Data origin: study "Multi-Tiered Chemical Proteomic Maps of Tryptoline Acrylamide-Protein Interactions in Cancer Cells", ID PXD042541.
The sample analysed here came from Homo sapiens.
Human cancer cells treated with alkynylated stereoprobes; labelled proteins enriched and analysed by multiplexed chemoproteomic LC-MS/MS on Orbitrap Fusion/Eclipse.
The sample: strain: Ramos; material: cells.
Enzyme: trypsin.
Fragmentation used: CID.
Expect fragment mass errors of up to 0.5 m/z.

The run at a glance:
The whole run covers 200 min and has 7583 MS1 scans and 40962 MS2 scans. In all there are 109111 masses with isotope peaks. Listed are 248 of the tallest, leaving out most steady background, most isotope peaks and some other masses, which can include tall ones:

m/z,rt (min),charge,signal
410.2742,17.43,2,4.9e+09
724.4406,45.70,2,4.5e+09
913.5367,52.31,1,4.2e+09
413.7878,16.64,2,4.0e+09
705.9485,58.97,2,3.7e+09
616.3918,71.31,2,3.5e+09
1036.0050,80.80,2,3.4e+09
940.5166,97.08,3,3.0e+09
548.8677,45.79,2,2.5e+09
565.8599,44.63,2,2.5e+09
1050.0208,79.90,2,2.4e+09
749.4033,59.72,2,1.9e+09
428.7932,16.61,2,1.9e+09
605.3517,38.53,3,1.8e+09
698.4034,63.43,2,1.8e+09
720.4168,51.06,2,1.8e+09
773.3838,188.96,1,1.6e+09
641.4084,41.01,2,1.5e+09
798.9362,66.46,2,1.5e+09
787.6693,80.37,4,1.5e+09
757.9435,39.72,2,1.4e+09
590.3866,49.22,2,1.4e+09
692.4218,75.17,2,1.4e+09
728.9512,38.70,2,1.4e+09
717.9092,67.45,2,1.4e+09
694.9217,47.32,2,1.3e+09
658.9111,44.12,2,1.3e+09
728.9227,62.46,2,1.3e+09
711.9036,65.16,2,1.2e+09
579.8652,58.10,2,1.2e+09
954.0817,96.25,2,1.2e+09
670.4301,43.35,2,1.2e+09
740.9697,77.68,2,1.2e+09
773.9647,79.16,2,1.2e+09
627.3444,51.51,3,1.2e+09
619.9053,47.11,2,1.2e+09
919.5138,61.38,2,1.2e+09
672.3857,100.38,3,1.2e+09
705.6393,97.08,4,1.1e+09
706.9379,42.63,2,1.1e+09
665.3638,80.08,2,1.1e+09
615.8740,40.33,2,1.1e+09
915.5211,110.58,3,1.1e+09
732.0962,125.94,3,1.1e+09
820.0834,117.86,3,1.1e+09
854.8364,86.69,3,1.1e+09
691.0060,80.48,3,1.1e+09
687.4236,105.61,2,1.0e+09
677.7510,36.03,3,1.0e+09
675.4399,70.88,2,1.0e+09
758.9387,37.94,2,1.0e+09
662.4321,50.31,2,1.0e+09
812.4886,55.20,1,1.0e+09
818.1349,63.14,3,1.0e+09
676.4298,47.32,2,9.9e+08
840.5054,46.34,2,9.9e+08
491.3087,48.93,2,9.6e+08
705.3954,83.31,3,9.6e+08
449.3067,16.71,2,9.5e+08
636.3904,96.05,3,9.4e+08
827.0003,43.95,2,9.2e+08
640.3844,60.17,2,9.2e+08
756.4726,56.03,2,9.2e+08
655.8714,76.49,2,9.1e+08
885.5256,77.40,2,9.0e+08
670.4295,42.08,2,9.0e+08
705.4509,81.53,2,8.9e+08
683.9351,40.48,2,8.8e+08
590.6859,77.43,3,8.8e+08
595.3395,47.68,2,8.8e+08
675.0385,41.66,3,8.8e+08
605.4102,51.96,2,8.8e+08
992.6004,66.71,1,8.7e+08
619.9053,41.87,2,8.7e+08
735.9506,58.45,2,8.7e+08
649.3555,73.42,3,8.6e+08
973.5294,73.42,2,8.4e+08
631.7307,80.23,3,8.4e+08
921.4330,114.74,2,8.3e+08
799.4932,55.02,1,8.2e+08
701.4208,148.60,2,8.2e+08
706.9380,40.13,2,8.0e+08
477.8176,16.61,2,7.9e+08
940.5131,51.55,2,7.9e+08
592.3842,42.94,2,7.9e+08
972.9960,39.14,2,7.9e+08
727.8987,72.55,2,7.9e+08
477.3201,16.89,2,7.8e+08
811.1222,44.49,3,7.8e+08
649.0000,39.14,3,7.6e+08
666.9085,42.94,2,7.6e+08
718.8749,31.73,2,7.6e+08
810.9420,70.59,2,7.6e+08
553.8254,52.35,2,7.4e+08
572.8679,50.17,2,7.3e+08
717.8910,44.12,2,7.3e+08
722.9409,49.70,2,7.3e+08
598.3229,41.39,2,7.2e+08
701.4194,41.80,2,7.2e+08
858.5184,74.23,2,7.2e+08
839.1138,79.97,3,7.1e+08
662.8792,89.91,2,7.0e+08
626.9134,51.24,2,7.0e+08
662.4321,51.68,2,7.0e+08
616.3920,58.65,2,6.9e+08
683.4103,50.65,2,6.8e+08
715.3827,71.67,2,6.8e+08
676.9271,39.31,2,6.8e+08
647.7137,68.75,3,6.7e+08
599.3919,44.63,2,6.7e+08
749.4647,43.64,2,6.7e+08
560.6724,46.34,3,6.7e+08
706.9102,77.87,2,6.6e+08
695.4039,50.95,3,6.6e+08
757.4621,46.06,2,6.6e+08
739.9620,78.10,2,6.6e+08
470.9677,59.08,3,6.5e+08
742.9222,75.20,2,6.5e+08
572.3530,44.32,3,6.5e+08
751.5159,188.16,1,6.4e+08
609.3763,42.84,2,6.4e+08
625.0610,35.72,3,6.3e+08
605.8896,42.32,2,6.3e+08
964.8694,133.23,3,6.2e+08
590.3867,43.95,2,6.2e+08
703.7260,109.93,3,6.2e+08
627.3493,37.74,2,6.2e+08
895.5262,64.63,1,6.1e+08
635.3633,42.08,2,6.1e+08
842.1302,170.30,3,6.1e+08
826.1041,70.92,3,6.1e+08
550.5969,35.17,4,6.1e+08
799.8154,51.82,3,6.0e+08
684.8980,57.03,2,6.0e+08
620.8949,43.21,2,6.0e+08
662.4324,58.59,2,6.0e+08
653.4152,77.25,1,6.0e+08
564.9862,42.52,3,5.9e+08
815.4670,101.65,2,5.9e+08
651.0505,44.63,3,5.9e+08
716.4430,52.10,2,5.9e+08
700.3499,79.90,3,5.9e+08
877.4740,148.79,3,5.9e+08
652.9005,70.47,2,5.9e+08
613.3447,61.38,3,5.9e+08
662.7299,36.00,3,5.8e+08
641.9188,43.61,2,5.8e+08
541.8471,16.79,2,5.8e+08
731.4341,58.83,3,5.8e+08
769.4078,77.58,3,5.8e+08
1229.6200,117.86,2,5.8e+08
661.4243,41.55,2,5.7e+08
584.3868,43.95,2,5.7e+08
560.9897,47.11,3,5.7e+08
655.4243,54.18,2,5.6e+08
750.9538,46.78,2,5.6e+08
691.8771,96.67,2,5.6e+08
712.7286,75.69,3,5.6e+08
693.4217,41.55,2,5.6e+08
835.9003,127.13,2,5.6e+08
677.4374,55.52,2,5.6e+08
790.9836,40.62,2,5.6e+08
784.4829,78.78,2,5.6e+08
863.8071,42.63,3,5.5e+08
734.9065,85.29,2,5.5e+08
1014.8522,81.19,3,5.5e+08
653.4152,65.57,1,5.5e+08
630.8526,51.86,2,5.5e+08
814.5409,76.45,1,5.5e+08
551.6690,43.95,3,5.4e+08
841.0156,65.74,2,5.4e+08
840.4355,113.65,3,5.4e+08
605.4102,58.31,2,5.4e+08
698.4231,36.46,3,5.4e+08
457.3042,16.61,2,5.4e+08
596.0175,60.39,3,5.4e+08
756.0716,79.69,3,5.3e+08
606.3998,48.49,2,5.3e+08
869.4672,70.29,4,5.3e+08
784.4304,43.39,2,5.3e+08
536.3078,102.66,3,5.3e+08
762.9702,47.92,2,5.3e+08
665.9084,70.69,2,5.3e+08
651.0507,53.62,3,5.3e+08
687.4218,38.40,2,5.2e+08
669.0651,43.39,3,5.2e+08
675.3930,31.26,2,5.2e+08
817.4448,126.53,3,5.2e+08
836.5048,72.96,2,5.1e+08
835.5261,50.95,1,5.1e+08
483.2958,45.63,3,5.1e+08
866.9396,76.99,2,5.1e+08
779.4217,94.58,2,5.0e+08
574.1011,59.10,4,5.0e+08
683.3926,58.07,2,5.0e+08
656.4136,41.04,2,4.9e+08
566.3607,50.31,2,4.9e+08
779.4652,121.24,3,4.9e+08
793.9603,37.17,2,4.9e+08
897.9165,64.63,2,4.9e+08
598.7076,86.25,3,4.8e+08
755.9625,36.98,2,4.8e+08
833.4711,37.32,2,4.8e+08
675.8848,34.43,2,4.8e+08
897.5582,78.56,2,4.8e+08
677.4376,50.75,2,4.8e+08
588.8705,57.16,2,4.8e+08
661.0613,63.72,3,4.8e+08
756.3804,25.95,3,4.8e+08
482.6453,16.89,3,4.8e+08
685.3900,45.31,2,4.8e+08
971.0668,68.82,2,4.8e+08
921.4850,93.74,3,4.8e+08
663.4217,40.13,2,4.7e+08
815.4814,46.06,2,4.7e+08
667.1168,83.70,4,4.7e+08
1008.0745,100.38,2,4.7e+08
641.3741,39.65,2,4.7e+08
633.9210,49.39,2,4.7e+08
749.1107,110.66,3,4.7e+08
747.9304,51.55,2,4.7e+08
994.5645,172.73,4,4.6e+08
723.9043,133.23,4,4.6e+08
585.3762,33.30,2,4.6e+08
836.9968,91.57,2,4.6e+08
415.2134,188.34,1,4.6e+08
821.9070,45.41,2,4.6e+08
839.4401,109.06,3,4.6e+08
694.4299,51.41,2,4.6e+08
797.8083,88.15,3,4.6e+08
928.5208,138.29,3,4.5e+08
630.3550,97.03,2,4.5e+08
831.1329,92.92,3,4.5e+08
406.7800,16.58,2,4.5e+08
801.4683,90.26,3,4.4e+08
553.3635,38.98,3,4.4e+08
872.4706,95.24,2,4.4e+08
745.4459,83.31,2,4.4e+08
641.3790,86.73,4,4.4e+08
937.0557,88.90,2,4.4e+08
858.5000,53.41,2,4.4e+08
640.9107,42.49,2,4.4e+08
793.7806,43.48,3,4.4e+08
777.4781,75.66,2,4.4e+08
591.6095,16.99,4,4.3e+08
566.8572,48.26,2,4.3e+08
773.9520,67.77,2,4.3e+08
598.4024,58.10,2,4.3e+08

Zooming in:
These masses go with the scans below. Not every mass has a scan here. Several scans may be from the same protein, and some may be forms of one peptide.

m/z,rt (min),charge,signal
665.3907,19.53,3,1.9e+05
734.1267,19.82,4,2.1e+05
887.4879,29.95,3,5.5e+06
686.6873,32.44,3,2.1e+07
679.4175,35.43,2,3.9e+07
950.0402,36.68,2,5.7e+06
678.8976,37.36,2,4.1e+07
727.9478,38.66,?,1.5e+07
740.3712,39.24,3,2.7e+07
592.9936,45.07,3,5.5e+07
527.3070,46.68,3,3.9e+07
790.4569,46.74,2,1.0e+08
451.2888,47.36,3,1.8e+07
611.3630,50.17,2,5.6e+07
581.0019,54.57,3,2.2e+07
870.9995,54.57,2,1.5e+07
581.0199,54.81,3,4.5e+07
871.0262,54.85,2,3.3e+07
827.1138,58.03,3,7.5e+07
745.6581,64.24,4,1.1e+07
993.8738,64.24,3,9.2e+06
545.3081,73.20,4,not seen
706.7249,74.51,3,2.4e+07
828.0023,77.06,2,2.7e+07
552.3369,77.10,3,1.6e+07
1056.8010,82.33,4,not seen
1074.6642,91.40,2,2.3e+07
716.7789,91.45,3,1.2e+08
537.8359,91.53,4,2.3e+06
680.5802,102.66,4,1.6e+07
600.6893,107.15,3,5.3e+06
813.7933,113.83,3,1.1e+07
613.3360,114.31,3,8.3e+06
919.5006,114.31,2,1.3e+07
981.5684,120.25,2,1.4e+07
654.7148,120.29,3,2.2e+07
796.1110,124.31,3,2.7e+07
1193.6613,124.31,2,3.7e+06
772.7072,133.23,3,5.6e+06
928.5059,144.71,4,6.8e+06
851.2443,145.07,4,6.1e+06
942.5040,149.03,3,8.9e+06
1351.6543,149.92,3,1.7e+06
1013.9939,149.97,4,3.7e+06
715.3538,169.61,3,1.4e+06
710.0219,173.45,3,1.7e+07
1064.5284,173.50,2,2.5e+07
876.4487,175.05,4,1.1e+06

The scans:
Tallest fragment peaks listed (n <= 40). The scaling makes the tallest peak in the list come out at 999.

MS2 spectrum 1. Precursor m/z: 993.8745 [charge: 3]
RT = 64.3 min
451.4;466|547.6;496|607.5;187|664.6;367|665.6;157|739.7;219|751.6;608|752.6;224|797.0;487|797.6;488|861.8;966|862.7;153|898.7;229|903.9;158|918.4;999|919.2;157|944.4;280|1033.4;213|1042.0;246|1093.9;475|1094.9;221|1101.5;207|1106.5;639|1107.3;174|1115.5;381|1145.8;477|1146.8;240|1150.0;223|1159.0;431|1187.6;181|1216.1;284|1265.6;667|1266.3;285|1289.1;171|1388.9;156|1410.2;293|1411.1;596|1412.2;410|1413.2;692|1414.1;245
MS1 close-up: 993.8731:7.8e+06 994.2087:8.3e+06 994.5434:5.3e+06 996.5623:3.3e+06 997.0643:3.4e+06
Candidates, best first: {"(tmtpro)-VK(tmtpro)QEPGTEDEIC(cam)SFSGGVK(tmtpro)": 0.99}
Protein: E3 ubiquitin-protein ligase TRIM33 (TRIM33, Q9UPN9)
Fragment annotation: y1+ 451.4, b4++ 547.6, y3+ 607.5, y4+ 664.6, y4+ isotope 665.6, b8++ 739.7, y5+ 751.6, y5+ isotope 752.6, b9++ 797.0, b10++ 861.8, y6+ 898.7, b11++ 918.4, y15++ 944.4, b13++ 1042.0, b4+ 1093.9, b4+ isotope 1094.9, b14++ 1115.5, y8+ 1145.8, y8+ isotope 1146.8, b15-H2O++ 1150.0, b15++ 1159.0, b17++ 1216.1, b18++ 1265.6, y18++ 1289.1

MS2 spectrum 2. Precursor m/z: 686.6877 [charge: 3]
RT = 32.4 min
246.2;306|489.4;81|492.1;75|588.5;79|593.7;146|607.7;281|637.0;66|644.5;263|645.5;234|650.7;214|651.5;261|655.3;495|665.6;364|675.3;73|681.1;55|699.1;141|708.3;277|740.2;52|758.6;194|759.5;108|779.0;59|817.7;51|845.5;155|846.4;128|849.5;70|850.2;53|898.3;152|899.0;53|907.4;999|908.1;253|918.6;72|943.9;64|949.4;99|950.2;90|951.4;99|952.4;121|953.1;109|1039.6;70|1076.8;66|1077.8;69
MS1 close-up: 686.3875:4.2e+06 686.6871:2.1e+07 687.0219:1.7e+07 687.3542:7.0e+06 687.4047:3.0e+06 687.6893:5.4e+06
Candidates, best first: {"(tmtpro)-ALVGIC(cam)TGHSNPGEDAR": 0.99}
Protein: Raftlin (RFTN1, Q14699)
Fragment annotation: y2+ 246.2, b2+ 489.4, y9++ 492.1, b3+ 588.5, b9++ 607.7, y6+ 644.5, y12++ or b10++ 650.7, precursor-H2O+++ 681.1, b11++ 708.3, b5+ 758.6, b5+ isotope 759.5, y8+ 845.5, b14++ 849.5, b15-H2O++ 898.3, b15++ 907.4, b6+ 918.6, y10+ 1039.6, b8+ 1076.8

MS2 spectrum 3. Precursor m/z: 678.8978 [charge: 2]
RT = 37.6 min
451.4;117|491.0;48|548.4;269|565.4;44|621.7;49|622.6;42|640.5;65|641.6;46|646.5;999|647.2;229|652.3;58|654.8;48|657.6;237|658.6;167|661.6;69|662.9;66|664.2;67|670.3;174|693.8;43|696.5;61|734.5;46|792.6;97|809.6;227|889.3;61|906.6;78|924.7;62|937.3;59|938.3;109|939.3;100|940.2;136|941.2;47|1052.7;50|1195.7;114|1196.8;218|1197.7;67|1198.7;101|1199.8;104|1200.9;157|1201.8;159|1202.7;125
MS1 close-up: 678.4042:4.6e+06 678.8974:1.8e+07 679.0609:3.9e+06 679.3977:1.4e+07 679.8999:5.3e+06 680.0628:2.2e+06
Candidates, best first: {"(tmtpro)-GADLMNK(tmtpro)": 0.95}
Protein: TBC1 domain family member 5 (TBC1D5, Q92609)
Fragment annotation: y1+ 451.4, b3+ 548.4, y2+ 565.4, y3+ 696.5, b5+ or y4-NH3+ 792.6, y4+ 809.6, y5+ 924.7

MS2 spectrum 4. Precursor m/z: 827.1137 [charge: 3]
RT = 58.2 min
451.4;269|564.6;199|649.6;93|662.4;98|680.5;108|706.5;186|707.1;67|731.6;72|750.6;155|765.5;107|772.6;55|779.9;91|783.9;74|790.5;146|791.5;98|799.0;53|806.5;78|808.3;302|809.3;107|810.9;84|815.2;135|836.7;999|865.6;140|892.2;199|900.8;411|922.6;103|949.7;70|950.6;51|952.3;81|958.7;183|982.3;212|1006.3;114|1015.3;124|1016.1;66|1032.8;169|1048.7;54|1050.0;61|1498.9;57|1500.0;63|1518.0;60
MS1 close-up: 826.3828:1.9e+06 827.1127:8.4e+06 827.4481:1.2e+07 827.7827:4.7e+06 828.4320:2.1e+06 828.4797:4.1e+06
Candidates, best first: {"ADTQTYQPYNK(tmtpro)DWIK(tmtpro)": 0.99}
Protein: Enhancer of rudimentary homolog (ERH, P84090)
Fragment annotation: y1+ 451.4, y2+ 564.6, y5++ 649.6, b6-H2O+ 662.4, b6+ 680.5, y6++ 706.5, y12+++ 731.6, y3+ 750.6, y13+++ 765.5, b7-H2O+ 790.5, b11-H2O++ 799.0, b11++ or b7+ 808.3, y8++ 836.7, y4+ 865.6, y9++ 900.8, b13-H2O++ 949.7, b13++ 958.7, y10++ 982.3, b14-H2O++ 1006.3, b14++ 1015.3, y11++ 1032.8

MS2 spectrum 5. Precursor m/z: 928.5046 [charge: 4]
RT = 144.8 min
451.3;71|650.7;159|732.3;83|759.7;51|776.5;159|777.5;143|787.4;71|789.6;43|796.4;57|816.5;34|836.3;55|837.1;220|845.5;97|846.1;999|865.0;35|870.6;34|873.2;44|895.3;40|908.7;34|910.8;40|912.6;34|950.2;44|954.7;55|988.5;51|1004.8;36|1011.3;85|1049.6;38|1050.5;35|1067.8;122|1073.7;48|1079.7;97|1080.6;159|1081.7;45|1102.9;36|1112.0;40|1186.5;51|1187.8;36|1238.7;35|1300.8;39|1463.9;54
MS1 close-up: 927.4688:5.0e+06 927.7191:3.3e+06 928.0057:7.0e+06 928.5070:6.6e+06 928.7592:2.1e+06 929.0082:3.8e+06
Candidates, best first: {"(tmtpro)-EVPRN(deam)DINIYPEYILPGIAHLAQDDATIVR": 0.20, "(tmtpro)-EVPRNDIN(deam)IYPEYILPGIAHLAQDDATIVR": 0.05, "another sequence or form": 0.75}
The fragments leave the site open.
Protein: Phosphoinositide 3-kinase regulatory subunit 4 (PIK3R4, Q99570), if the peptide is right
Fragment annotation for the leading candidate: b5++ 451.3, y16++ 845.5, y9+ 988.5, b15++ 1067.8, y11+ 1238.7

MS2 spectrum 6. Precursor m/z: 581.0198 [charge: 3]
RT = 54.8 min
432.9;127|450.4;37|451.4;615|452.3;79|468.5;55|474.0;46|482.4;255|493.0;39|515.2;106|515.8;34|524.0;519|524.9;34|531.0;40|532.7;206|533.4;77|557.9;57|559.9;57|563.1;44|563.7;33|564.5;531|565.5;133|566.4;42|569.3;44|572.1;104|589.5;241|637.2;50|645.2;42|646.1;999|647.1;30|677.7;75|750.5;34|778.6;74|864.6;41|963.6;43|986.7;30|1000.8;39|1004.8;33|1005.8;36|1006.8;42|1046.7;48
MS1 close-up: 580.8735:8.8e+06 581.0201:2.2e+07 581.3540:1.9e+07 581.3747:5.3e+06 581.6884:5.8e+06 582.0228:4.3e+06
Candidates, best first: {"(tmtpro)-ESTQNVTLLK(tmtpro)": 0.99}
Protein: Putative protein SNX29P2 (SNX29P2, Q8IUI4)
Fragment annotation: b5++ 432.9, y1+ 451.4, y1+ isotope 452.3, b6++ 482.4, b7-H2O++ 524.0, b7++ 532.7, y2+ 564.5, y2+ isotope 565.5, b8++ 589.5, b9++ 646.1, y3+ 677.7, b4+ 750.5, y4+ 778.6, b5+ 864.6, b6+ 963.6, b7-H2O+ 1046.7

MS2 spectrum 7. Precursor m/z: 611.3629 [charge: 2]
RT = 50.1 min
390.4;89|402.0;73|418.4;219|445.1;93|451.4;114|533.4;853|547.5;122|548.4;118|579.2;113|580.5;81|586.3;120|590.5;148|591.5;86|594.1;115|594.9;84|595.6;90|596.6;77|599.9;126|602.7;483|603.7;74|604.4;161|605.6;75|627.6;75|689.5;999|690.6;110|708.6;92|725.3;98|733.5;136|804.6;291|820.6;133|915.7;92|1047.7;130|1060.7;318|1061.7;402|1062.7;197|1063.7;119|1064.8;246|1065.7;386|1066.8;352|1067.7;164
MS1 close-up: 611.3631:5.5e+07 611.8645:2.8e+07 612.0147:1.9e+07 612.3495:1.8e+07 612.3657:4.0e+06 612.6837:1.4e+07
Candidates, best first: {"(tmtpro)-IDSLSLNR": 0.95}
Protein: Putative protein SNX29P2 (SNX29P2, Q8IUI4)
Fragment annotation: a1+ 390.4, b1+ 418.4, b2+ 533.4, precursor-H2O++ 602.7, y6+ 689.5, y6+ isotope 690.6, b4+ 733.5, y7+ 804.6, b5+ 820.6, b6-H2O+ 915.7, b7+ 1047.7

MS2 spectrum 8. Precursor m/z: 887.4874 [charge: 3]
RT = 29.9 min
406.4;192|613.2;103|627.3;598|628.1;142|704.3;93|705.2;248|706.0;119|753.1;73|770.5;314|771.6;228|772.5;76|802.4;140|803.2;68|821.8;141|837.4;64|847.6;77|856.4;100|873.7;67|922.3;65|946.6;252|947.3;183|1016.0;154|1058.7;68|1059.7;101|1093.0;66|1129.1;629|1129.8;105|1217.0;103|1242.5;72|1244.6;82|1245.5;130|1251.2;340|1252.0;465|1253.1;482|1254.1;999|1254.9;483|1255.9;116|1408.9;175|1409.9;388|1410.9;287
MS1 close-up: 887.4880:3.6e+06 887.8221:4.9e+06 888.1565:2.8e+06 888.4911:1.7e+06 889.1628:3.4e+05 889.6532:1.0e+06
Candidates, best first: {"(tmtpro)-TPESTK(tmtpro)PGPVC(cam)QPPVSQSR": 0.90}
Protein: Ankyrin repeat domain-containing protein 40 (ANKRD40, Q6AI12)
Fragment annotation: b1+ 406.4, b6++ 627.3, b8++ 704.3, y13++ 705.2, y7+ 770.5, b10++ 802.4, y9+ 1058.7, b15++ 1093.0, b6+ 1253.1, y13+ 1408.9

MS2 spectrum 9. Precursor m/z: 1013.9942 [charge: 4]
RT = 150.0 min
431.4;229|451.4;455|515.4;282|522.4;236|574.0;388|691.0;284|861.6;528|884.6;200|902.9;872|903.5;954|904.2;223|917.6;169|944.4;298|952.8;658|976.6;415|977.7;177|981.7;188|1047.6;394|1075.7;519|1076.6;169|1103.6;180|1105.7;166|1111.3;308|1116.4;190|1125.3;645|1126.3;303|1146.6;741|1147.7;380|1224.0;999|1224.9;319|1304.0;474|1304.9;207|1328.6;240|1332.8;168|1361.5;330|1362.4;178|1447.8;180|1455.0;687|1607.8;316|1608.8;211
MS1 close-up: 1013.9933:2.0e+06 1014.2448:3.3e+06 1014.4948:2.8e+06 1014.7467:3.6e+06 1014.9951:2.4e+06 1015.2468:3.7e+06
Candidates, best first: {"(tmtpro)-FC(cam)AGGSYVGEDC(cam)PQWMVPITISTSEDPNQAK(tmtpro)": 0.99}
Protein: Puromycin-sensitive aminopeptidase (NPEPPS, P55786)
Fragment annotation: y5++ 431.4, y1+ 451.4, y2+ 522.4, b8++ 574.0, y10++ 691.0, y5+ 861.6, b6+ 884.6, y15++ 952.8, y6+ 976.6, y6+ isotope 977.7, b7+ 1047.6, b16++ 1075.7, y7+ 1105.7, y17++ 1111.3, b17++ 1125.3, b8+ 1146.6, b8+ isotope 1147.7, y19++ 1224.0, y20++ 1304.0, b10+ 1332.8, y21++ 1361.5, b11+ 1447.8, b12+ 1607.8, b12+ isotope 1608.8

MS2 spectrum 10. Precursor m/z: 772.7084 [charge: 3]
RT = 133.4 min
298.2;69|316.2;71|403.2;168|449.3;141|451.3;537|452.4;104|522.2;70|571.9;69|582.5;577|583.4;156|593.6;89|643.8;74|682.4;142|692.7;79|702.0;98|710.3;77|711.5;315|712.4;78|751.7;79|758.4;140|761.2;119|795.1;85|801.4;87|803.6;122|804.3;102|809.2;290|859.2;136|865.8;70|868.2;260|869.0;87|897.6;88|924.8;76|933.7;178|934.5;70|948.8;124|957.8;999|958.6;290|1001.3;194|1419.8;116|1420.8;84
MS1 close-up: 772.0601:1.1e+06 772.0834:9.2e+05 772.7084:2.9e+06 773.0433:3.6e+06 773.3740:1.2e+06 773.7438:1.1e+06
Candidates, best first: {"(ac)-SWSPSLTTQTC(cam)GAWEMK(tmtpro)": 0.99}
Protein: Inhibitor of nuclear factor kappa-B kinase subunit beta (IKBKB, O14920)
Fragment annotation: b2-H2O+ 298.2, b2+ 316.2, b3+ 403.2, y4++ 449.3, y1+ 451.3, y1+ isotope 452.4, y2+ 582.5, y2+ isotope 583.4, y7++ 593.6, y8++ 643.8, b6-H2O+ 682.4, b13++ 710.3, y3+ 711.5, y3+ isotope 712.4, y10++ 758.4, b7+ 801.4, b14++ 803.6, y11++ 809.2, b15-H2O++ 859.2, y12++ 865.8, b15++ 868.2, y4+ 897.6, b16++ 933.7, y14-H2O++ 948.8, y14++ 957.8, y15++ 1001.3, b13+ 1419.8, b13+ isotope 1420.8

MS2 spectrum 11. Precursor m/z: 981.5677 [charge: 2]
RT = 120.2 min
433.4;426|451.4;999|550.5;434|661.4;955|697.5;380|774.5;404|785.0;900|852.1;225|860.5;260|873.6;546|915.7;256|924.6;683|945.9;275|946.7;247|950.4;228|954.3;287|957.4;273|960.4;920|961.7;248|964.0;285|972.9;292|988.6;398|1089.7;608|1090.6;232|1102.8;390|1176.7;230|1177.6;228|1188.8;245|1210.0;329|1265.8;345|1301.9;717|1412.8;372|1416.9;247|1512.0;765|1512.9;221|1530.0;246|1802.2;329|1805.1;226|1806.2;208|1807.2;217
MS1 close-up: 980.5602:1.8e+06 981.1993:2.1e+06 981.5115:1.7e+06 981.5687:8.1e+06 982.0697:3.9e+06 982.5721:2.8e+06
Candidates, best first: {"(tmtpro)-QIDLVDNYFVK(tmtpro)": 0.99}
Protein: E3 ubiquitin-protein ligase TRIM33 (TRIM33, Q9UPN9)
Fragment annotation: b1+ 433.4, y1+ 451.4, y2+ 550.5, b3+ 661.4, y3+ 697.5, b4+ 774.5, y4+ 860.5, b5+ 873.6, precursor-H2O++ 972.9, b6+ 988.6, y6+ 1089.7, y6+ isotope 1090.6, b7+ 1102.8, y7+ 1188.8, b8+ 1265.8, y8+ 1301.9, b9+ 1412.8, y9+ 1416.9, b10+ 1512.0, y10+ 1530.0

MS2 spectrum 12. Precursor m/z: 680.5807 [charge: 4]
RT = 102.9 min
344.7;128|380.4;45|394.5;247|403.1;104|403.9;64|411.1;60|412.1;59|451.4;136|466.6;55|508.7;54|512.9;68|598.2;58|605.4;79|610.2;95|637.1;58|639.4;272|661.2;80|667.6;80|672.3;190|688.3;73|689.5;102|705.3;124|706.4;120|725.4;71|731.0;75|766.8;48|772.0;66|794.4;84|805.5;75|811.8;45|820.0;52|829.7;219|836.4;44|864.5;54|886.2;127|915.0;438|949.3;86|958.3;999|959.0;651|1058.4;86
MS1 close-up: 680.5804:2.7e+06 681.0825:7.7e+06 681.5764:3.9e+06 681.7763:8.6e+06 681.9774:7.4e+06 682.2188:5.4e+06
Candidates, best first: {"(tmtpro)-N(deam)GQTVSGLDANWLEHMSDHFR": 0.70, "(tmtpro)-NGQ(deam)TVSGLDANWLEHMSDHFR": 0.10, "another sequence or form": 0.20}
The fragments leave the site open.
Protein: Raftlin (RFTN1, Q14699), if the peptide is right
Fragment annotation for the leading candidate: b3+ 605.4, y15+++ 610.2, y16+++ 639.4, y5+ 661.2, y17+++ 672.3, b4-NH3+ 689.5, y12++ 772.0, b5+ 805.5, y13++ 829.7, a6+ 864.5, y14++ 886.2, b7+ or y16-H2O++ 949.3, y16++ 958.3, y8+ 1058.4

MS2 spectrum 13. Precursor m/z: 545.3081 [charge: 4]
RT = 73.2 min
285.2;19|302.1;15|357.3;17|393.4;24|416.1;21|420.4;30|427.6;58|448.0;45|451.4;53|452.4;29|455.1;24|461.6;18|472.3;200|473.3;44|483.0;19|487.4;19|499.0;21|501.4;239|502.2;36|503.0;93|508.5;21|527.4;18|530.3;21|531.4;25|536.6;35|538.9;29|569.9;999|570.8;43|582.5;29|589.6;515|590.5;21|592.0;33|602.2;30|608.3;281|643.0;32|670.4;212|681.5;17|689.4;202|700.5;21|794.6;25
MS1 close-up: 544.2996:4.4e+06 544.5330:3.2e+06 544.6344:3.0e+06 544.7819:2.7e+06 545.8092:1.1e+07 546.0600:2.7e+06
Candidates, best first: {"LGWDPK(tmtpro)PGEGHLDALLR": 0.99}
Protein: Puromycin-sensitive aminopeptidase (NPEPPS, P55786)
Fragment annotation: y8++ 448.0, y4+ or b4+ 472.3, b6++ 501.4, y13+++ or b13+++ 569.9, y11++ 589.6, y14+++ 608.3, b9++ 643.0, y15+++ 670.4, y16+++ 689.4, y6+ 700.5

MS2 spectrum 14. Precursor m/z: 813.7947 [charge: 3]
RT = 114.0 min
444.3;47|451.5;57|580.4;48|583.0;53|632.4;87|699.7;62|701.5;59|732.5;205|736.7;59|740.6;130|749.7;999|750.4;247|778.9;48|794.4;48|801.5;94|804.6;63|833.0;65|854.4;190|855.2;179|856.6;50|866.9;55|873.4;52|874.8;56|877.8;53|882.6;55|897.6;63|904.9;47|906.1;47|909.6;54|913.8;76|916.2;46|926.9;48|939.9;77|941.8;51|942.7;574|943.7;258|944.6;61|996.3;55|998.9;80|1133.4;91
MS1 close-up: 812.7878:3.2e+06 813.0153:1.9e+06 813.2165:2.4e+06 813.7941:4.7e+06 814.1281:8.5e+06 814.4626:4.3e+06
Candidates, best first: {"(tmtpro)-QLSVPIPGGSN(deam)GDIQQVGVIR": 0.25, "(tmtpro)-QLSVPIPGGSNGDIQQ(deam)VGVIR": 0.15, "(tmtpro)-QLSVPIPGGSNGDIQ(deam)QVGVIR": 0.15, "another sequence or form": 0.45}
The fragments leave the site open.
Protein: E3 ubiquitin-protein ligase TRIM33 (TRIM33, Q9UPN9), if the peptide is right
Fragment annotation for the leading candidate: y4+ 444.3, b4+ 732.5, y15-H2O++ 740.6, y15++ 749.7, a5+ 801.5, y17++ 854.4, b6+ 942.7, b6+ isotope 943.7, b17++ 998.9, b20++ 1133.4

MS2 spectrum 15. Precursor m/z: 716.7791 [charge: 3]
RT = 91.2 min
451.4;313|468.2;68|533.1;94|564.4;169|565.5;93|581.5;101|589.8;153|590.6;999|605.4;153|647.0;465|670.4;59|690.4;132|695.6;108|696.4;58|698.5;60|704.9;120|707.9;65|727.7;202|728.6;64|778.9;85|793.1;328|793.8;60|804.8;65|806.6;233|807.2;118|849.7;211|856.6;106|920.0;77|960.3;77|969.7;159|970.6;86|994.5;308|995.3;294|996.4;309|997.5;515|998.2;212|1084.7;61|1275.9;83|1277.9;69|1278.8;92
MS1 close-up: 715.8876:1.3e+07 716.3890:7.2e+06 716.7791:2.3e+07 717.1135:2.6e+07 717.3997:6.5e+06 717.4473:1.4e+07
Candidates, best first: {"(tmtpro)-K(tmtpro)VVEDIEYLK(tmtpro)": 0.99}
Protein: NADH dehydrogenase [ubiquinone] 1 alpha subcomplex subunit 10, mitochondrial (NDUFA10, O95299)
Fragment annotation: y1+ 451.4, b4++ 533.1, y2+ 564.4, b5-H2O++ 581.5, b5++ 590.6, b6++ 647.0, y3+ 727.7, y3+ isotope 728.6, b8++ 793.1, b9++ 849.7, y4+ 856.6, y5+ 969.7, y5+ isotope 970.6, y6+ 1084.7, b6-NH3+ 1275.9

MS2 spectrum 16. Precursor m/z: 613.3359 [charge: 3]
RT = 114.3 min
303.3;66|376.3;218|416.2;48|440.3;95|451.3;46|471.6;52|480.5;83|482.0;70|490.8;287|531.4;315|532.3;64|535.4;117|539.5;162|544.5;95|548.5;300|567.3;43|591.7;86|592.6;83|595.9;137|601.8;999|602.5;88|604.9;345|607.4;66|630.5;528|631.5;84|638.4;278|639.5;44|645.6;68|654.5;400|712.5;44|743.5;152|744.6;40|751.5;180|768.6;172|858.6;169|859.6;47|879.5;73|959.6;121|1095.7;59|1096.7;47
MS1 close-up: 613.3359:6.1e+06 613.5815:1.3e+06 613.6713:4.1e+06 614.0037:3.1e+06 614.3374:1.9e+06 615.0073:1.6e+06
Candidates, best first: {"(tmtpro)-MMALQTDIVDLQR": 0.99}
Protein: Inhibitor of nuclear factor kappa-B kinase subunit beta (IKBKB, O14920)
Fragment annotation: y2+ 303.3, b4++ 376.3, y3+ 416.2, b5++ 440.3, y8++ 480.5, b6-H2O++ 482.0, b6++ 490.8, y4+ 531.4, y4+ isotope 532.3, y9-H2O++ 535.4, b7-H2O++ or a2+ 539.5, y9++ 544.5, b7++ 548.5, b2+ 567.3, b8-H2O++ 595.9, b8++ 604.9, precursor-H2O+++ 607.4, y5+ 630.5, y5+ isotope 631.5, b3+ 638.4, b3+ isotope 639.5, b9-H2O++ 645.6, b9++ 654.5, y6+ 743.5, y6+ isotope 744.6, b4+ 751.5, b11++ 768.6, y7+ 858.6, y7+ isotope 859.6, b5+ 879.5, y8+ 959.6, b7+ 1095.7, b7+ isotope 1096.7

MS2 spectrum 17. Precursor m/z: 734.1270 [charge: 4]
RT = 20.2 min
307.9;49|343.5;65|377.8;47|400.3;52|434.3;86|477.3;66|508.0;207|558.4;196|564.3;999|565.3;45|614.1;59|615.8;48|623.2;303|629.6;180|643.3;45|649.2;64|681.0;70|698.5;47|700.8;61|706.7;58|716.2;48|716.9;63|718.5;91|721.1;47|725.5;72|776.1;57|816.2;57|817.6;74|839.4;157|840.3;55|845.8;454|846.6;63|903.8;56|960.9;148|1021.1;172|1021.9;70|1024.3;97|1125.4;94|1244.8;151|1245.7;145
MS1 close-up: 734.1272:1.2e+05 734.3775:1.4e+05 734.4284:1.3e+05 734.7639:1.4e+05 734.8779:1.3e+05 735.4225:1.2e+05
Candidates, best first: {"(tmtpro)-GDHASLENEK(tmtpro)PGTGDVC(cam)SAPAGR": 0.99}
Protein: Raftlin (RFTN1, Q14699)
Fragment annotation: b3++ 307.9, b4++ 343.5, y4+ 400.3, b2+ 477.3, b7++ 508.0, y6+ 558.4, b10+++ or b8++ 564.3, y13++ 623.2, b9++ 629.6, y7+ 718.5, y8+ 817.6, y14++ 839.4, b10++ or b19+++ 845.8, y15++ 903.8, y16++ 960.9, y19++ 1125.4, y13+ 1244.8, y13+ isotope 1245.7

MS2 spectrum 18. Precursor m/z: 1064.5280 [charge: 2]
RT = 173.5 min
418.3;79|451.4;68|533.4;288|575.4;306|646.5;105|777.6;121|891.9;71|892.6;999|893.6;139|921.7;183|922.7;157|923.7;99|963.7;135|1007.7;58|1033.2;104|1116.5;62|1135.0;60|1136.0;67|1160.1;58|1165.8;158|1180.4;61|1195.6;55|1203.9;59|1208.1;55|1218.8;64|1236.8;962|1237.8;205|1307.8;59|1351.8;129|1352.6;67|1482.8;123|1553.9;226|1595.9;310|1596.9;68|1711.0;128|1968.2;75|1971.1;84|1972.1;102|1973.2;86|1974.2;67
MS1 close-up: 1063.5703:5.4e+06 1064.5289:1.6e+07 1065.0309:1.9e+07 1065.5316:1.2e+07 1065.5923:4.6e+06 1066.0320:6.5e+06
Candidates, best first: {"(tmtpro)-LDLMDAGTDAMDVLMGR": 0.99}
Protein: Dynamin-1-like protein (DNM1L, O00429)
Fragment annotation: b1+ 418.3, b2+ 533.4, y5+ 575.4, b3+ 646.5, b4+ 777.6, y8+ or b5+ 892.6, b6+ 963.7, y9+ 1007.7, y11+ 1165.8, y12+ or b9+ 1236.8, b10+ 1307.8, y13+ 1351.8, y14+ 1482.8, b12+ 1553.9, y15+ 1595.9, y15+ isotope 1596.9, y16+ 1711.0

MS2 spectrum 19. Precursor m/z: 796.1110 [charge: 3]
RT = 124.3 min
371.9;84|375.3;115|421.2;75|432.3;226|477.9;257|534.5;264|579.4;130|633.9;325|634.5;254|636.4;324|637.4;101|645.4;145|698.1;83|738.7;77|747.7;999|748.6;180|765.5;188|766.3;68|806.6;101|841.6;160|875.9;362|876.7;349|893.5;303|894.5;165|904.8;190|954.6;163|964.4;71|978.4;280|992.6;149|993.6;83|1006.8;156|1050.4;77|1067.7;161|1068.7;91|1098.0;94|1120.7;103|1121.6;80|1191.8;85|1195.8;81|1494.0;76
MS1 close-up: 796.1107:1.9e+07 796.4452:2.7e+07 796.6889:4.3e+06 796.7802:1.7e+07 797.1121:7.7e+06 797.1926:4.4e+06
Candidates, best first: {"(tmtpro)-GPADPVLLQAQVQEGFGSLR": 0.99}
Protein: SAC3 domain-containing protein 1 (SAC3D1, A6NKF1)
Fragment annotation: b5++ 371.9, y3+ 375.3, b6++ 421.2, y4+ 432.3, b7++ 477.9, b8++ 534.5, y5+ 579.4, b10++ 633.9, y6+ 636.4, y6+ isotope 637.4, b4+ 645.4, b11++ 698.1, b12-H2O++ 738.7, b12++ 747.7, y7+ 765.5, y7+ isotope 766.3, b6+ 841.6, b14++ 875.9, y8+ 893.5, y8+ isotope 894.5, b15++ 904.8, b7+ 954.6, y18++ 964.4, b16++ 978.4, y9+ 992.6, y9+ isotope 993.6, b17++ 1006.8, b18++ 1050.4, b8+ 1067.7, b8+ isotope 1068.7, y10+ 1120.7, y10+ isotope 1121.6, y11+ 1191.8, b9+ 1195.8, b12+ 1494.0

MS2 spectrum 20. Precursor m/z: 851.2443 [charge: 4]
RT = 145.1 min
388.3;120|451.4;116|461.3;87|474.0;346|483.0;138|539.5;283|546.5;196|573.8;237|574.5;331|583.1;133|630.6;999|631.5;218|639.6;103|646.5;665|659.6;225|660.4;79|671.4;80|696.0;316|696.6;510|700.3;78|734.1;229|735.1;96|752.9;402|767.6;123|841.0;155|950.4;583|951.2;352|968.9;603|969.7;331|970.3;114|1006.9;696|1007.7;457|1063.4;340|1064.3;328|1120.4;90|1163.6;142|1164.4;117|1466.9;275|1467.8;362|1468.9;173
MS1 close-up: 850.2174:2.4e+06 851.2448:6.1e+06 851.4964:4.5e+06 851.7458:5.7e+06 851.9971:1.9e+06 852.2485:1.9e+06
Candidates, best first: {"(tmtpro)-EITASSAISILIK(tmtpro)PEQETDPLPVVSR": 0.90}
Protein: Putative protein SNX29P2 (SNX29P2, Q8IUI4)
Fragment annotation: b7++ 483.0, b8++ or y5-H2O+ 539.5, b10++ 639.6, y15+++ 671.4, y13++ 734.1, y7+ 767.6, y14++ 950.4, b13++ 968.9, y15++ 1006.9, y16++ 1063.4, y18++ 1163.6, y13+ 1466.9

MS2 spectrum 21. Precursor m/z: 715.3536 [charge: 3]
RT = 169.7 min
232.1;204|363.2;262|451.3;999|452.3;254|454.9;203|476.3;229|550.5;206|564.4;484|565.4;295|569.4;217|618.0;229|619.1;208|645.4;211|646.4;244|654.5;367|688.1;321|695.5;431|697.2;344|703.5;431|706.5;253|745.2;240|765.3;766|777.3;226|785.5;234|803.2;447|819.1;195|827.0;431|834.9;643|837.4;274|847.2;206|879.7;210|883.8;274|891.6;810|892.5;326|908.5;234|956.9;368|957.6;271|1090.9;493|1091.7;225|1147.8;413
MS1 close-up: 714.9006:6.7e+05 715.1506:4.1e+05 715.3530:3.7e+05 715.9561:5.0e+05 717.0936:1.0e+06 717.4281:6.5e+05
Candidates, best first: {"(tmtpro)-LDLMDAGTDAM(ox)DVLMGR": 0.98}
Protein: Dynamin-1-like protein (DNM1L, O00429)
Fragment annotation: y2+ 232.1, y3+ 363.2, y8++ 454.9, y4+ 476.3, y12-H2O++ 618.0, b10-H2O++ 645.4, b3+ 646.4, b10++ 654.5, b4+ 777.3, b12++ 785.5, b13++ 834.9, y7+ 837.4, b14++ 891.6, y8+ 908.5, b15++ 956.9

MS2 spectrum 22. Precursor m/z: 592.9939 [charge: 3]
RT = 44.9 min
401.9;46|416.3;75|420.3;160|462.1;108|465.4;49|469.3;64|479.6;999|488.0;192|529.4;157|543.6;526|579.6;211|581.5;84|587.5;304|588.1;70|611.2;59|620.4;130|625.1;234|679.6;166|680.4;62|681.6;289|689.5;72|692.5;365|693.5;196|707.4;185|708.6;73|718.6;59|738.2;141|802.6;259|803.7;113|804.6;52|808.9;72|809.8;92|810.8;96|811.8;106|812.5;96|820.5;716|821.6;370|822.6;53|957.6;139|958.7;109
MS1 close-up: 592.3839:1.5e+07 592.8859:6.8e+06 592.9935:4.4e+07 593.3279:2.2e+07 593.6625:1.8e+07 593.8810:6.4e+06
Candidates, best first: {"(tmtpro)-DAESIHQYLLQR": 0.99}
Protein: Puromycin-sensitive aminopeptidase (NPEPPS, P55786)
Fragment annotation: y3+ 416.3, b1+ 420.3, y7++ or b6++ 479.6, y4+ 529.4, b7++ 543.6, y9++ 579.6, b3+ 620.4, b8++ 625.1, y11++ 679.6, b9++ 681.6, b4-H2O+ 689.5, y5+ 692.5, y5+ isotope 693.5, b4+ 707.4, b4+ isotope 708.6, b10++ 738.2, y6+ or b5+ 820.5, y7+ or b6+ 957.6

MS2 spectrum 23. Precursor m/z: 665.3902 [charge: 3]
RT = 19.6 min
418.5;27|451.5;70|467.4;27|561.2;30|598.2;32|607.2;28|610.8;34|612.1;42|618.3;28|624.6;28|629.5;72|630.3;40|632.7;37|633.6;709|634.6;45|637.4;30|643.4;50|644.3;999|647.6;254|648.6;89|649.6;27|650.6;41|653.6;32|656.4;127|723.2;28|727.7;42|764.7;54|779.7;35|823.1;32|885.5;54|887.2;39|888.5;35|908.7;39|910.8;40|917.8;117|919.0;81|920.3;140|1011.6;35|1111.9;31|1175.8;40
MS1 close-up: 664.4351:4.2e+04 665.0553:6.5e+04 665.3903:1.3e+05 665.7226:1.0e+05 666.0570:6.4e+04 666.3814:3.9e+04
Candidates, best first: not identified

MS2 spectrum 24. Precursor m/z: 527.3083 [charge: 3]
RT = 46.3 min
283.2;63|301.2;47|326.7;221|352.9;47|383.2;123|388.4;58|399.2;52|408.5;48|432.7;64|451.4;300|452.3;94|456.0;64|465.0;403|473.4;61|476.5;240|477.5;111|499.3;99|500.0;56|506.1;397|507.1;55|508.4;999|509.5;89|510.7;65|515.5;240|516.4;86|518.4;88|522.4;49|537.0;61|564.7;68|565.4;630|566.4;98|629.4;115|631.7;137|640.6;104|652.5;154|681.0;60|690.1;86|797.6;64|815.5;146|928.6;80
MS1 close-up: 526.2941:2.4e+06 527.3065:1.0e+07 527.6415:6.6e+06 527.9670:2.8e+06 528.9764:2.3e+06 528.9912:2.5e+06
Candidates, best first: {"NSVSQISVLSGGK(tmtpro)": 0.99}
Protein: Actin-related protein 2/3 complex subunit 1B (ARPC1B, O15143)
Fragment annotation: b3+ 301.2, y4++ 326.7, y5++ 383.2, b4+ 388.4, b8-H2O++ 399.2, b8++ 408.5, y1+ 451.4, y1+ isotope 452.3, b9-H2O++ 456.0, b9++ 465.0, y7++ 476.5, b5-NH3+ or b10-H2O++ 499.3, y2+ 508.4, y2+ isotope 509.5, b11++ 537.0, y3+ 565.4, y3+ isotope 566.4, b6+ 629.4, y10-H2O++ 631.7, y10++ 640.6, y4+ 652.5, y11-H2O++ 681.0, y11++ 690.1, b8-H2O+ 797.6, b8+ 815.5, b9+ 928.6

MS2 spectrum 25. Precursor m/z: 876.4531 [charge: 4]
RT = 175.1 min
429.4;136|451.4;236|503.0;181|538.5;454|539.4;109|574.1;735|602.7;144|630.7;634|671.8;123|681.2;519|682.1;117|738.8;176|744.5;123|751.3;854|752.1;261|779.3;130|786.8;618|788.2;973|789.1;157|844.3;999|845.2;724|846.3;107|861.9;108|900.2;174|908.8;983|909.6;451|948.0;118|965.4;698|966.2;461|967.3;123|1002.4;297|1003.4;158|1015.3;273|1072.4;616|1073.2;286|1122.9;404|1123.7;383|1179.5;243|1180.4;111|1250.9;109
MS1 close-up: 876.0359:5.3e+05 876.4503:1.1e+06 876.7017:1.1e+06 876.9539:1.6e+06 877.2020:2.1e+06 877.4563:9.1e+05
Candidates, best first: {"(tmtpro)-EIAGSLEAALTDVLEDAPAESPYC(cam)LLASHR": 0.90}
Protein: Conserved oligomeric Golgi complex subunit 2 (COG2, Q14746)
Fragment annotation: b7++ 503.0, b5-H2O+ 744.5, y21+++ or y14++ 786.8, y15++ 844.3, b15-H2O++ or y16-NH3++ 900.2, y16++ or b15++ 908.8, y17++ 965.4, b17++ or y8-NH3+ 1002.4, y19++ 1072.4, y20++ 1122.9, y21++ 1179.5

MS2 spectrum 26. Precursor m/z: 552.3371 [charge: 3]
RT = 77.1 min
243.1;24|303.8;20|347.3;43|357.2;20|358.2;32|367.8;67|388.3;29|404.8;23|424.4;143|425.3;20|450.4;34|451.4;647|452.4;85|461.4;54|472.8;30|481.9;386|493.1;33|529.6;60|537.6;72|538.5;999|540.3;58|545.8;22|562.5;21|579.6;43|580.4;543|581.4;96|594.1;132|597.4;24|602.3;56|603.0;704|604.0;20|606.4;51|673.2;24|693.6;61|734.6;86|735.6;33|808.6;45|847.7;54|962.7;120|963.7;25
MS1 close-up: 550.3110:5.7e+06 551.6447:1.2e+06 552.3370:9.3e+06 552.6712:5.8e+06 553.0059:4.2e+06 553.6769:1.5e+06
Candidates, best first: {"(tmtpro)-TSIQIDLEK(tmtpro)": 0.99}
Protein: Inhibitor of nuclear factor kappa-B kinase subunit beta (IKBKB, O14920)
Fragment annotation: y3++ 347.3, b4++ 367.8, y4++ 404.8, b5++ 424.4, y1+ 451.4, y1+ isotope 452.4, y5++ 461.4, b6++ 481.9, b7++ 538.5, y2-H2O+ 562.5, y2+ 580.4, y2+ isotope 581.4, b8-H2O++ 594.1, b8++ 603.0, b3+ 606.4, y3+ 693.6, b4+ 734.6, b4+ isotope 735.6, y4+ 808.6, b5+ 847.7, b6+ 962.7, b6+ isotope 963.7

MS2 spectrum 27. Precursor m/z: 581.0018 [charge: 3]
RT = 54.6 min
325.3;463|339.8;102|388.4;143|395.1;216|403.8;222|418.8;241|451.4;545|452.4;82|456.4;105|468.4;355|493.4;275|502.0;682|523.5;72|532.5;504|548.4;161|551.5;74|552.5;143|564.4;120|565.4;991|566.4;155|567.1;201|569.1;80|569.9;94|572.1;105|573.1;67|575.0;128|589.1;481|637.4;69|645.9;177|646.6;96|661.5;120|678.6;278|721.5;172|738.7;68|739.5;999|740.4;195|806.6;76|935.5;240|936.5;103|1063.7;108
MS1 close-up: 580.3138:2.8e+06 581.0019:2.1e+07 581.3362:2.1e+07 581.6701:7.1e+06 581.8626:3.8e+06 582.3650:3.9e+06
Candidates, best first: {"(tmtpro)-SESMPVQLNK(tmtpro)": 0.99}
Protein: TBC1 domain family member 5 (TBC1D5, Q92609)
Fragment annotation: y3++ 339.8, y4++ 403.8, b5++ 418.8, y1+ 451.4, y1+ isotope 452.4, b6++ 468.4, a2+ 493.4, y6++ 502.0, b7-H2O++ 523.5, b7++ 532.5, y2-NH3+ 548.4, y2+ 565.4, y2+ isotope 566.4, precursor-H2O+++ 575.0, b8++ 589.1, b9++ 645.9, y3-NH3+ 661.5, y3+ 678.6, b4-H2O+ 721.5, b4+ 739.5, b4+ isotope 740.4, y4+ 806.6, b6+ 935.5, b6+ isotope 936.5, b7+ 1063.7

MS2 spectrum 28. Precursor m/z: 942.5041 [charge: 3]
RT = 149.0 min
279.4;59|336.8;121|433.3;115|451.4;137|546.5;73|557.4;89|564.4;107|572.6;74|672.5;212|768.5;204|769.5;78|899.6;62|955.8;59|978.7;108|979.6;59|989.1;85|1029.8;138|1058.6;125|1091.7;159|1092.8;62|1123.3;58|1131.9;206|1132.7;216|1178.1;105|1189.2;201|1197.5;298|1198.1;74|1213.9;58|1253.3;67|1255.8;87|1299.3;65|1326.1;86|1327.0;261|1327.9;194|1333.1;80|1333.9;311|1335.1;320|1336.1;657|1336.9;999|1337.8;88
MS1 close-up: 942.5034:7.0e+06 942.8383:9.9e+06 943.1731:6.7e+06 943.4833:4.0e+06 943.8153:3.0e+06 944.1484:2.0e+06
Candidates, best first: {"(tmtpro)-QMGFPLIYVEAEQVEDDRLLR": 0.90}
Protein: Puromycin-sensitive aminopeptidase (NPEPPS, P55786)
Fragment annotation: y4++ 279.4, y5++ 336.8, b1+ 433.3, y4+ 557.4, b2+ 564.4, y9++ 572.6, y5+ or y11++ 672.5, b4+ 768.5, y7-NH3+ 899.6, b14++ 955.8, b6+ 978.7, b6+ isotope 979.6, y17++ 1029.8, b7+ 1091.7, b7+ isotope 1092.8, y19++ 1131.9, y20++ 1197.5, b20++ 1326.1, b9-NH3+ 1336.9, b9-NH3+ isotope 1337.8

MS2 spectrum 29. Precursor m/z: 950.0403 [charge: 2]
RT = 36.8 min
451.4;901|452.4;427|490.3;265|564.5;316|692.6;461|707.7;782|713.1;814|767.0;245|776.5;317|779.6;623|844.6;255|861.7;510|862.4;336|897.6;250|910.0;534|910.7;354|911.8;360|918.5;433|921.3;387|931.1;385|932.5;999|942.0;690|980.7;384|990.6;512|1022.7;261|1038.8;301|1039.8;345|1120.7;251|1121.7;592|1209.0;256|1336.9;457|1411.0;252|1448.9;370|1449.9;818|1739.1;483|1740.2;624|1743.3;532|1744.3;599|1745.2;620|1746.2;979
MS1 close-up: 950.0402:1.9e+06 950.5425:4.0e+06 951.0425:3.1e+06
Candidates, best first: {"(tmtpro)-GQGQSVQMSGAIK(tmtpro)": 0.99}
Protein: TBC1 domain family member 5 (TBC1D5, Q92609)
Fragment annotation: y1+ 451.4, b2+ 490.3, y2+ 564.5, y4+ 692.6, y5+ 779.6, b6-NH3+ 844.6, b6+ 861.7, y6+ 910.7, precursor-NH3++ 942.0, y7+ 1038.8, b8+ 1120.7, b12+ 1448.9

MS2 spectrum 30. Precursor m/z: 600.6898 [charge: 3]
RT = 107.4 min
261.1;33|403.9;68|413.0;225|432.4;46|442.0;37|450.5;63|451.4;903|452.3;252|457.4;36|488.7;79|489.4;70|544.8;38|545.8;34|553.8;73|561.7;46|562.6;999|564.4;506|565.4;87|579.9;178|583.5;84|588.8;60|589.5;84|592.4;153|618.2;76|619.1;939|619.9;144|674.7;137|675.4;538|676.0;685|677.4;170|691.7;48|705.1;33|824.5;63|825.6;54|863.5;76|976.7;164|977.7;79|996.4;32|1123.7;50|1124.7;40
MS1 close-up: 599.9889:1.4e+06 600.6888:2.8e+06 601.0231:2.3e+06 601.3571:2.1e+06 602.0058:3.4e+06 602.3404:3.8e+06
Candidates, best first: {"(tmtpro)-SGIQNTAM(ox)LLK(tmtpro)": 0.80, "another sequence or form": 0.20}
Protein: E3 ubiquitin-protein ligase TTC3 (TTC3, P53804), if the peptide is right
Fragment annotation: y4++ 413.0, y1+ 451.4, y1+ isotope 452.3, b7++ 488.7, b8++ 562.6, y2+ 564.4, y2+ isotope 565.4, b9++ 619.1, b10++ 675.4, y3+ 677.4, y10++ 705.1, y4+ 824.5, b7+ 976.7, b7+ isotope 977.7, b8+ 1123.7, b8+ isotope 1124.7

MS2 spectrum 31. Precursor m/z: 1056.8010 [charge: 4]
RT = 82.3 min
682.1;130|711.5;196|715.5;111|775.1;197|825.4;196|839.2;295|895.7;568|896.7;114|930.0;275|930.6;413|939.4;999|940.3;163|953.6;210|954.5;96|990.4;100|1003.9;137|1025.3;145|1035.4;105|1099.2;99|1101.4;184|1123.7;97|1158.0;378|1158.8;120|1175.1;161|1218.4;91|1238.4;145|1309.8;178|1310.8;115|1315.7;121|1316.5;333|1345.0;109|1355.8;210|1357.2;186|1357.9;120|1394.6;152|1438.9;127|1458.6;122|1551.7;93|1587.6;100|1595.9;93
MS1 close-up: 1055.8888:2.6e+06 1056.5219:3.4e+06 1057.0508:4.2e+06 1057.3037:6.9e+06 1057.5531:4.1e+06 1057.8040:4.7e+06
Candidates, best first: {"(tmtpro)-GPVQEDK(tmtpro)GEQLSPGGLLC(cam)GVGVEGEAVQNGPASHSR": 0.90}
Protein: Raftlin (RFTN1, Q14699)
Fragment annotation: b7++ 682.1, y7+ 711.5, b9++ 775.1, y8+ 825.4, b10++ 839.2, b11++ 895.7, b6+ 930.6, b12++ 939.4, y9+ 953.6, y9+ isotope 954.5, y30+++ 1099.2, b16++ 1101.4, y11+ 1123.7, b17++ 1158.0, y25++ 1218.4, y13+ 1309.8, y13+ isotope 1310.8, y14+ 1438.9, b23++ 1458.6, b25++ 1551.7

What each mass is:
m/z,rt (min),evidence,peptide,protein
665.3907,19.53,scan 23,unassigned,-
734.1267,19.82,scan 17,(tmtpro)-GDHASLENEK(tmtpro)PGTGDVC(cam)SAPAGR,RFTN1
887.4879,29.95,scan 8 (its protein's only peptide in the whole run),(tmtpro)-TPESTK(tmtpro)PGPVC(cam)QPPVSQSR,ANKRD40 (rests on one peptide)
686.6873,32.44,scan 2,(tmtpro)-ALVGIC(cam)TGHSNPGEDAR,RFTN1
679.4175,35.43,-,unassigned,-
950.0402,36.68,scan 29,(tmtpro)-GQGQSVQMSGAIK(tmtpro),TBC1D5
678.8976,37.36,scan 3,(tmtpro)-GADLMNK(tmtpro),TBC1D5
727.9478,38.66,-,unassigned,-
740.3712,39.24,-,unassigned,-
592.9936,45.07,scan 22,(tmtpro)-DAESIHQYLLQR,NPEPPS
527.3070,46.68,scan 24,NSVSQISVLSGGK(tmtpro),ARPC1B
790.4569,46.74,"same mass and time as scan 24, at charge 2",NSVSQISVLSGGK(tmtpro),ARPC1B
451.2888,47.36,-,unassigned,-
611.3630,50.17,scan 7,(tmtpro)-IDSLSLNR,SNX29P2
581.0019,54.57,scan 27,(tmtpro)-SESMPVQLNK(tmtpro),TBC1D5
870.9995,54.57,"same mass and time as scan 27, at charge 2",(tmtpro)-SESMPVQLNK(tmtpro),TBC1D5
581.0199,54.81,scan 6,(tmtpro)-ESTQNVTLLK(tmtpro),SNX29P2
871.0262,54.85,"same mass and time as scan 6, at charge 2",(tmtpro)-ESTQNVTLLK(tmtpro),SNX29P2
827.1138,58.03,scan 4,ADTQTYQPYNK(tmtpro)DWIK(tmtpro),ERH
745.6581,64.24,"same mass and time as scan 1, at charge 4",(tmtpro)-VK(tmtpro)QEPGTEDEIC(cam)SFSGGVK(tmtpro),TRIM33
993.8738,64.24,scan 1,(tmtpro)-VK(tmtpro)QEPGTEDEIC(cam)SFSGGVK(tmtpro),TRIM33
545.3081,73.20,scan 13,LGWDPK(tmtpro)PGEGHLDALLR,NPEPPS
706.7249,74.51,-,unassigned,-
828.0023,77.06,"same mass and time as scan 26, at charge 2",(tmtpro)-TSIQIDLEK(tmtpro),IKBKB
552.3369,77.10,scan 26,(tmtpro)-TSIQIDLEK(tmtpro),IKBKB
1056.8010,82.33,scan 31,(tmtpro)-GPVQEDK(tmtpro)GEQLSPGGLLC(cam)GVGVEGEAVQNGPASHSR,RFTN1
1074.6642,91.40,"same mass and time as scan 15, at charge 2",(tmtpro)-K(tmtpro)VVEDIEYLK(tmtpro),NDUFA10
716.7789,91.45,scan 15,(tmtpro)-K(tmtpro)VVEDIEYLK(tmtpro),NDUFA10
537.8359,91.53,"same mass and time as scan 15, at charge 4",(tmtpro)-K(tmtpro)VVEDIEYLK(tmtpro),NDUFA10
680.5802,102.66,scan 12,(tmtpro)-N(deam)GQTVSGLDANWLEHMSDHFR (uncertain),"RFTN1, if the peptide is right"
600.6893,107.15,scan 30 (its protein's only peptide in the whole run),(tmtpro)-SGIQNTAM(ox)LLK(tmtpro) (uncertain),"TTC3, if the peptide is right (rests on one peptide)"
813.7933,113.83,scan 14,(tmtpro)-QLSVPIPGGSN(deam)GDIQQVGVIR (only a guess),"TRIM33, if the peptide is right"
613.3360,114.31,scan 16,(tmtpro)-MMALQTDIVDLQR,IKBKB
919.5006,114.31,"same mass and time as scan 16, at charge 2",(tmtpro)-MMALQTDIVDLQR,IKBKB
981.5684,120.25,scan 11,(tmtpro)-QIDLVDNYFVK(tmtpro),TRIM33
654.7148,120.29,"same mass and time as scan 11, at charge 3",(tmtpro)-QIDLVDNYFVK(tmtpro),TRIM33
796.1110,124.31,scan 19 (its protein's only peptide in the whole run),(tmtpro)-GPADPVLLQAQVQEGFGSLR,SAC3D1 (rests on one peptide)
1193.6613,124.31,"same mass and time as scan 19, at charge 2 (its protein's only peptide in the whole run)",(tmtpro)-GPADPVLLQAQVQEGFGSLR,SAC3D1 (rests on one peptide)
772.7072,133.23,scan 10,(ac)-SWSPSLTTQTC(cam)GAWEMK(tmtpro),IKBKB
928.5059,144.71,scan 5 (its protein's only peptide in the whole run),(tmtpro)-EVPRN(deam)DINIYPEYILPGIAHLAQDDATIVR (only a guess),"PIK3R4, if the peptide is right (rests on one peptide)"
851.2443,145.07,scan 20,(tmtpro)-EITASSAISILIK(tmtpro)PEQETDPLPVVSR,SNX29P2
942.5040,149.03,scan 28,(tmtpro)-QMGFPLIYVEAEQVEDDRLLR,NPEPPS
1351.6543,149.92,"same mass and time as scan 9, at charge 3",(tmtpro)-FC(cam)AGGSYVGEDC(cam)PQWMVPITISTSEDPNQAK(tmtpro),NPEPPS
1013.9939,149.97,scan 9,(tmtpro)-FC(cam)AGGSYVGEDC(cam)PQWMVPITISTSEDPNQAK(tmtpro),NPEPPS
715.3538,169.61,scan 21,(tmtpro)-LDLMDAGTDAM(ox)DVLMGR,DNM1L
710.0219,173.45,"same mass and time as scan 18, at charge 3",(tmtpro)-LDLMDAGTDAMDVLMGR,DNM1L
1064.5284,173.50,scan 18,(tmtpro)-LDLMDAGTDAMDVLMGR,DNM1L
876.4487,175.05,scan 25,(tmtpro)-EIAGSLEAALTDVLEDAPAESPYC(cam)LLASHR,COG2

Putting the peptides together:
- Scans 1 and 11: 2 peptides of E3 ubiquitin-protein ligase TRIM33 (TRIM33, Q9UPN9). These scans cover residues 190-200 and 775-793 of its 1127 residues. Scan 14 may belong here too.
- Scans 2, 17 and 31: 3 peptides of Raftlin (RFTN1, Q14699). These scans cover residues 195-217 and 510-562 of its 578 residues. Scan 12 may belong here too.
- Scans 3, 27 and 29: 3 peptides of TBC1 domain family member 5 (TBC1D5, Q92609). These scans cover residues 436-442, 520-529 and 685-697 of its 795 residues.
- Scans 6, 7 and 20: 3 peptides of Putative protein SNX29P2 (SNX29P2, Q8IUI4). These scans cover residues 46-55, 67-92 and 173-180 of its 249 residues.
- Scans 9, 13, 22 and 28: 4 peptides of Puromycin-sensitive aminopeptidase (NPEPPS, P55786). These scans cover residues 500-520, 526-556, 690-706 and 901-912 of its 919 residues.
- Scans 10, 16 and 26: 3 peptides of Inhibitor of nuclear factor kappa-B kinase subunit beta (IKBKB, O14920). These scans cover residues 2-18, 488-496 and 537-549 of its 756 residues.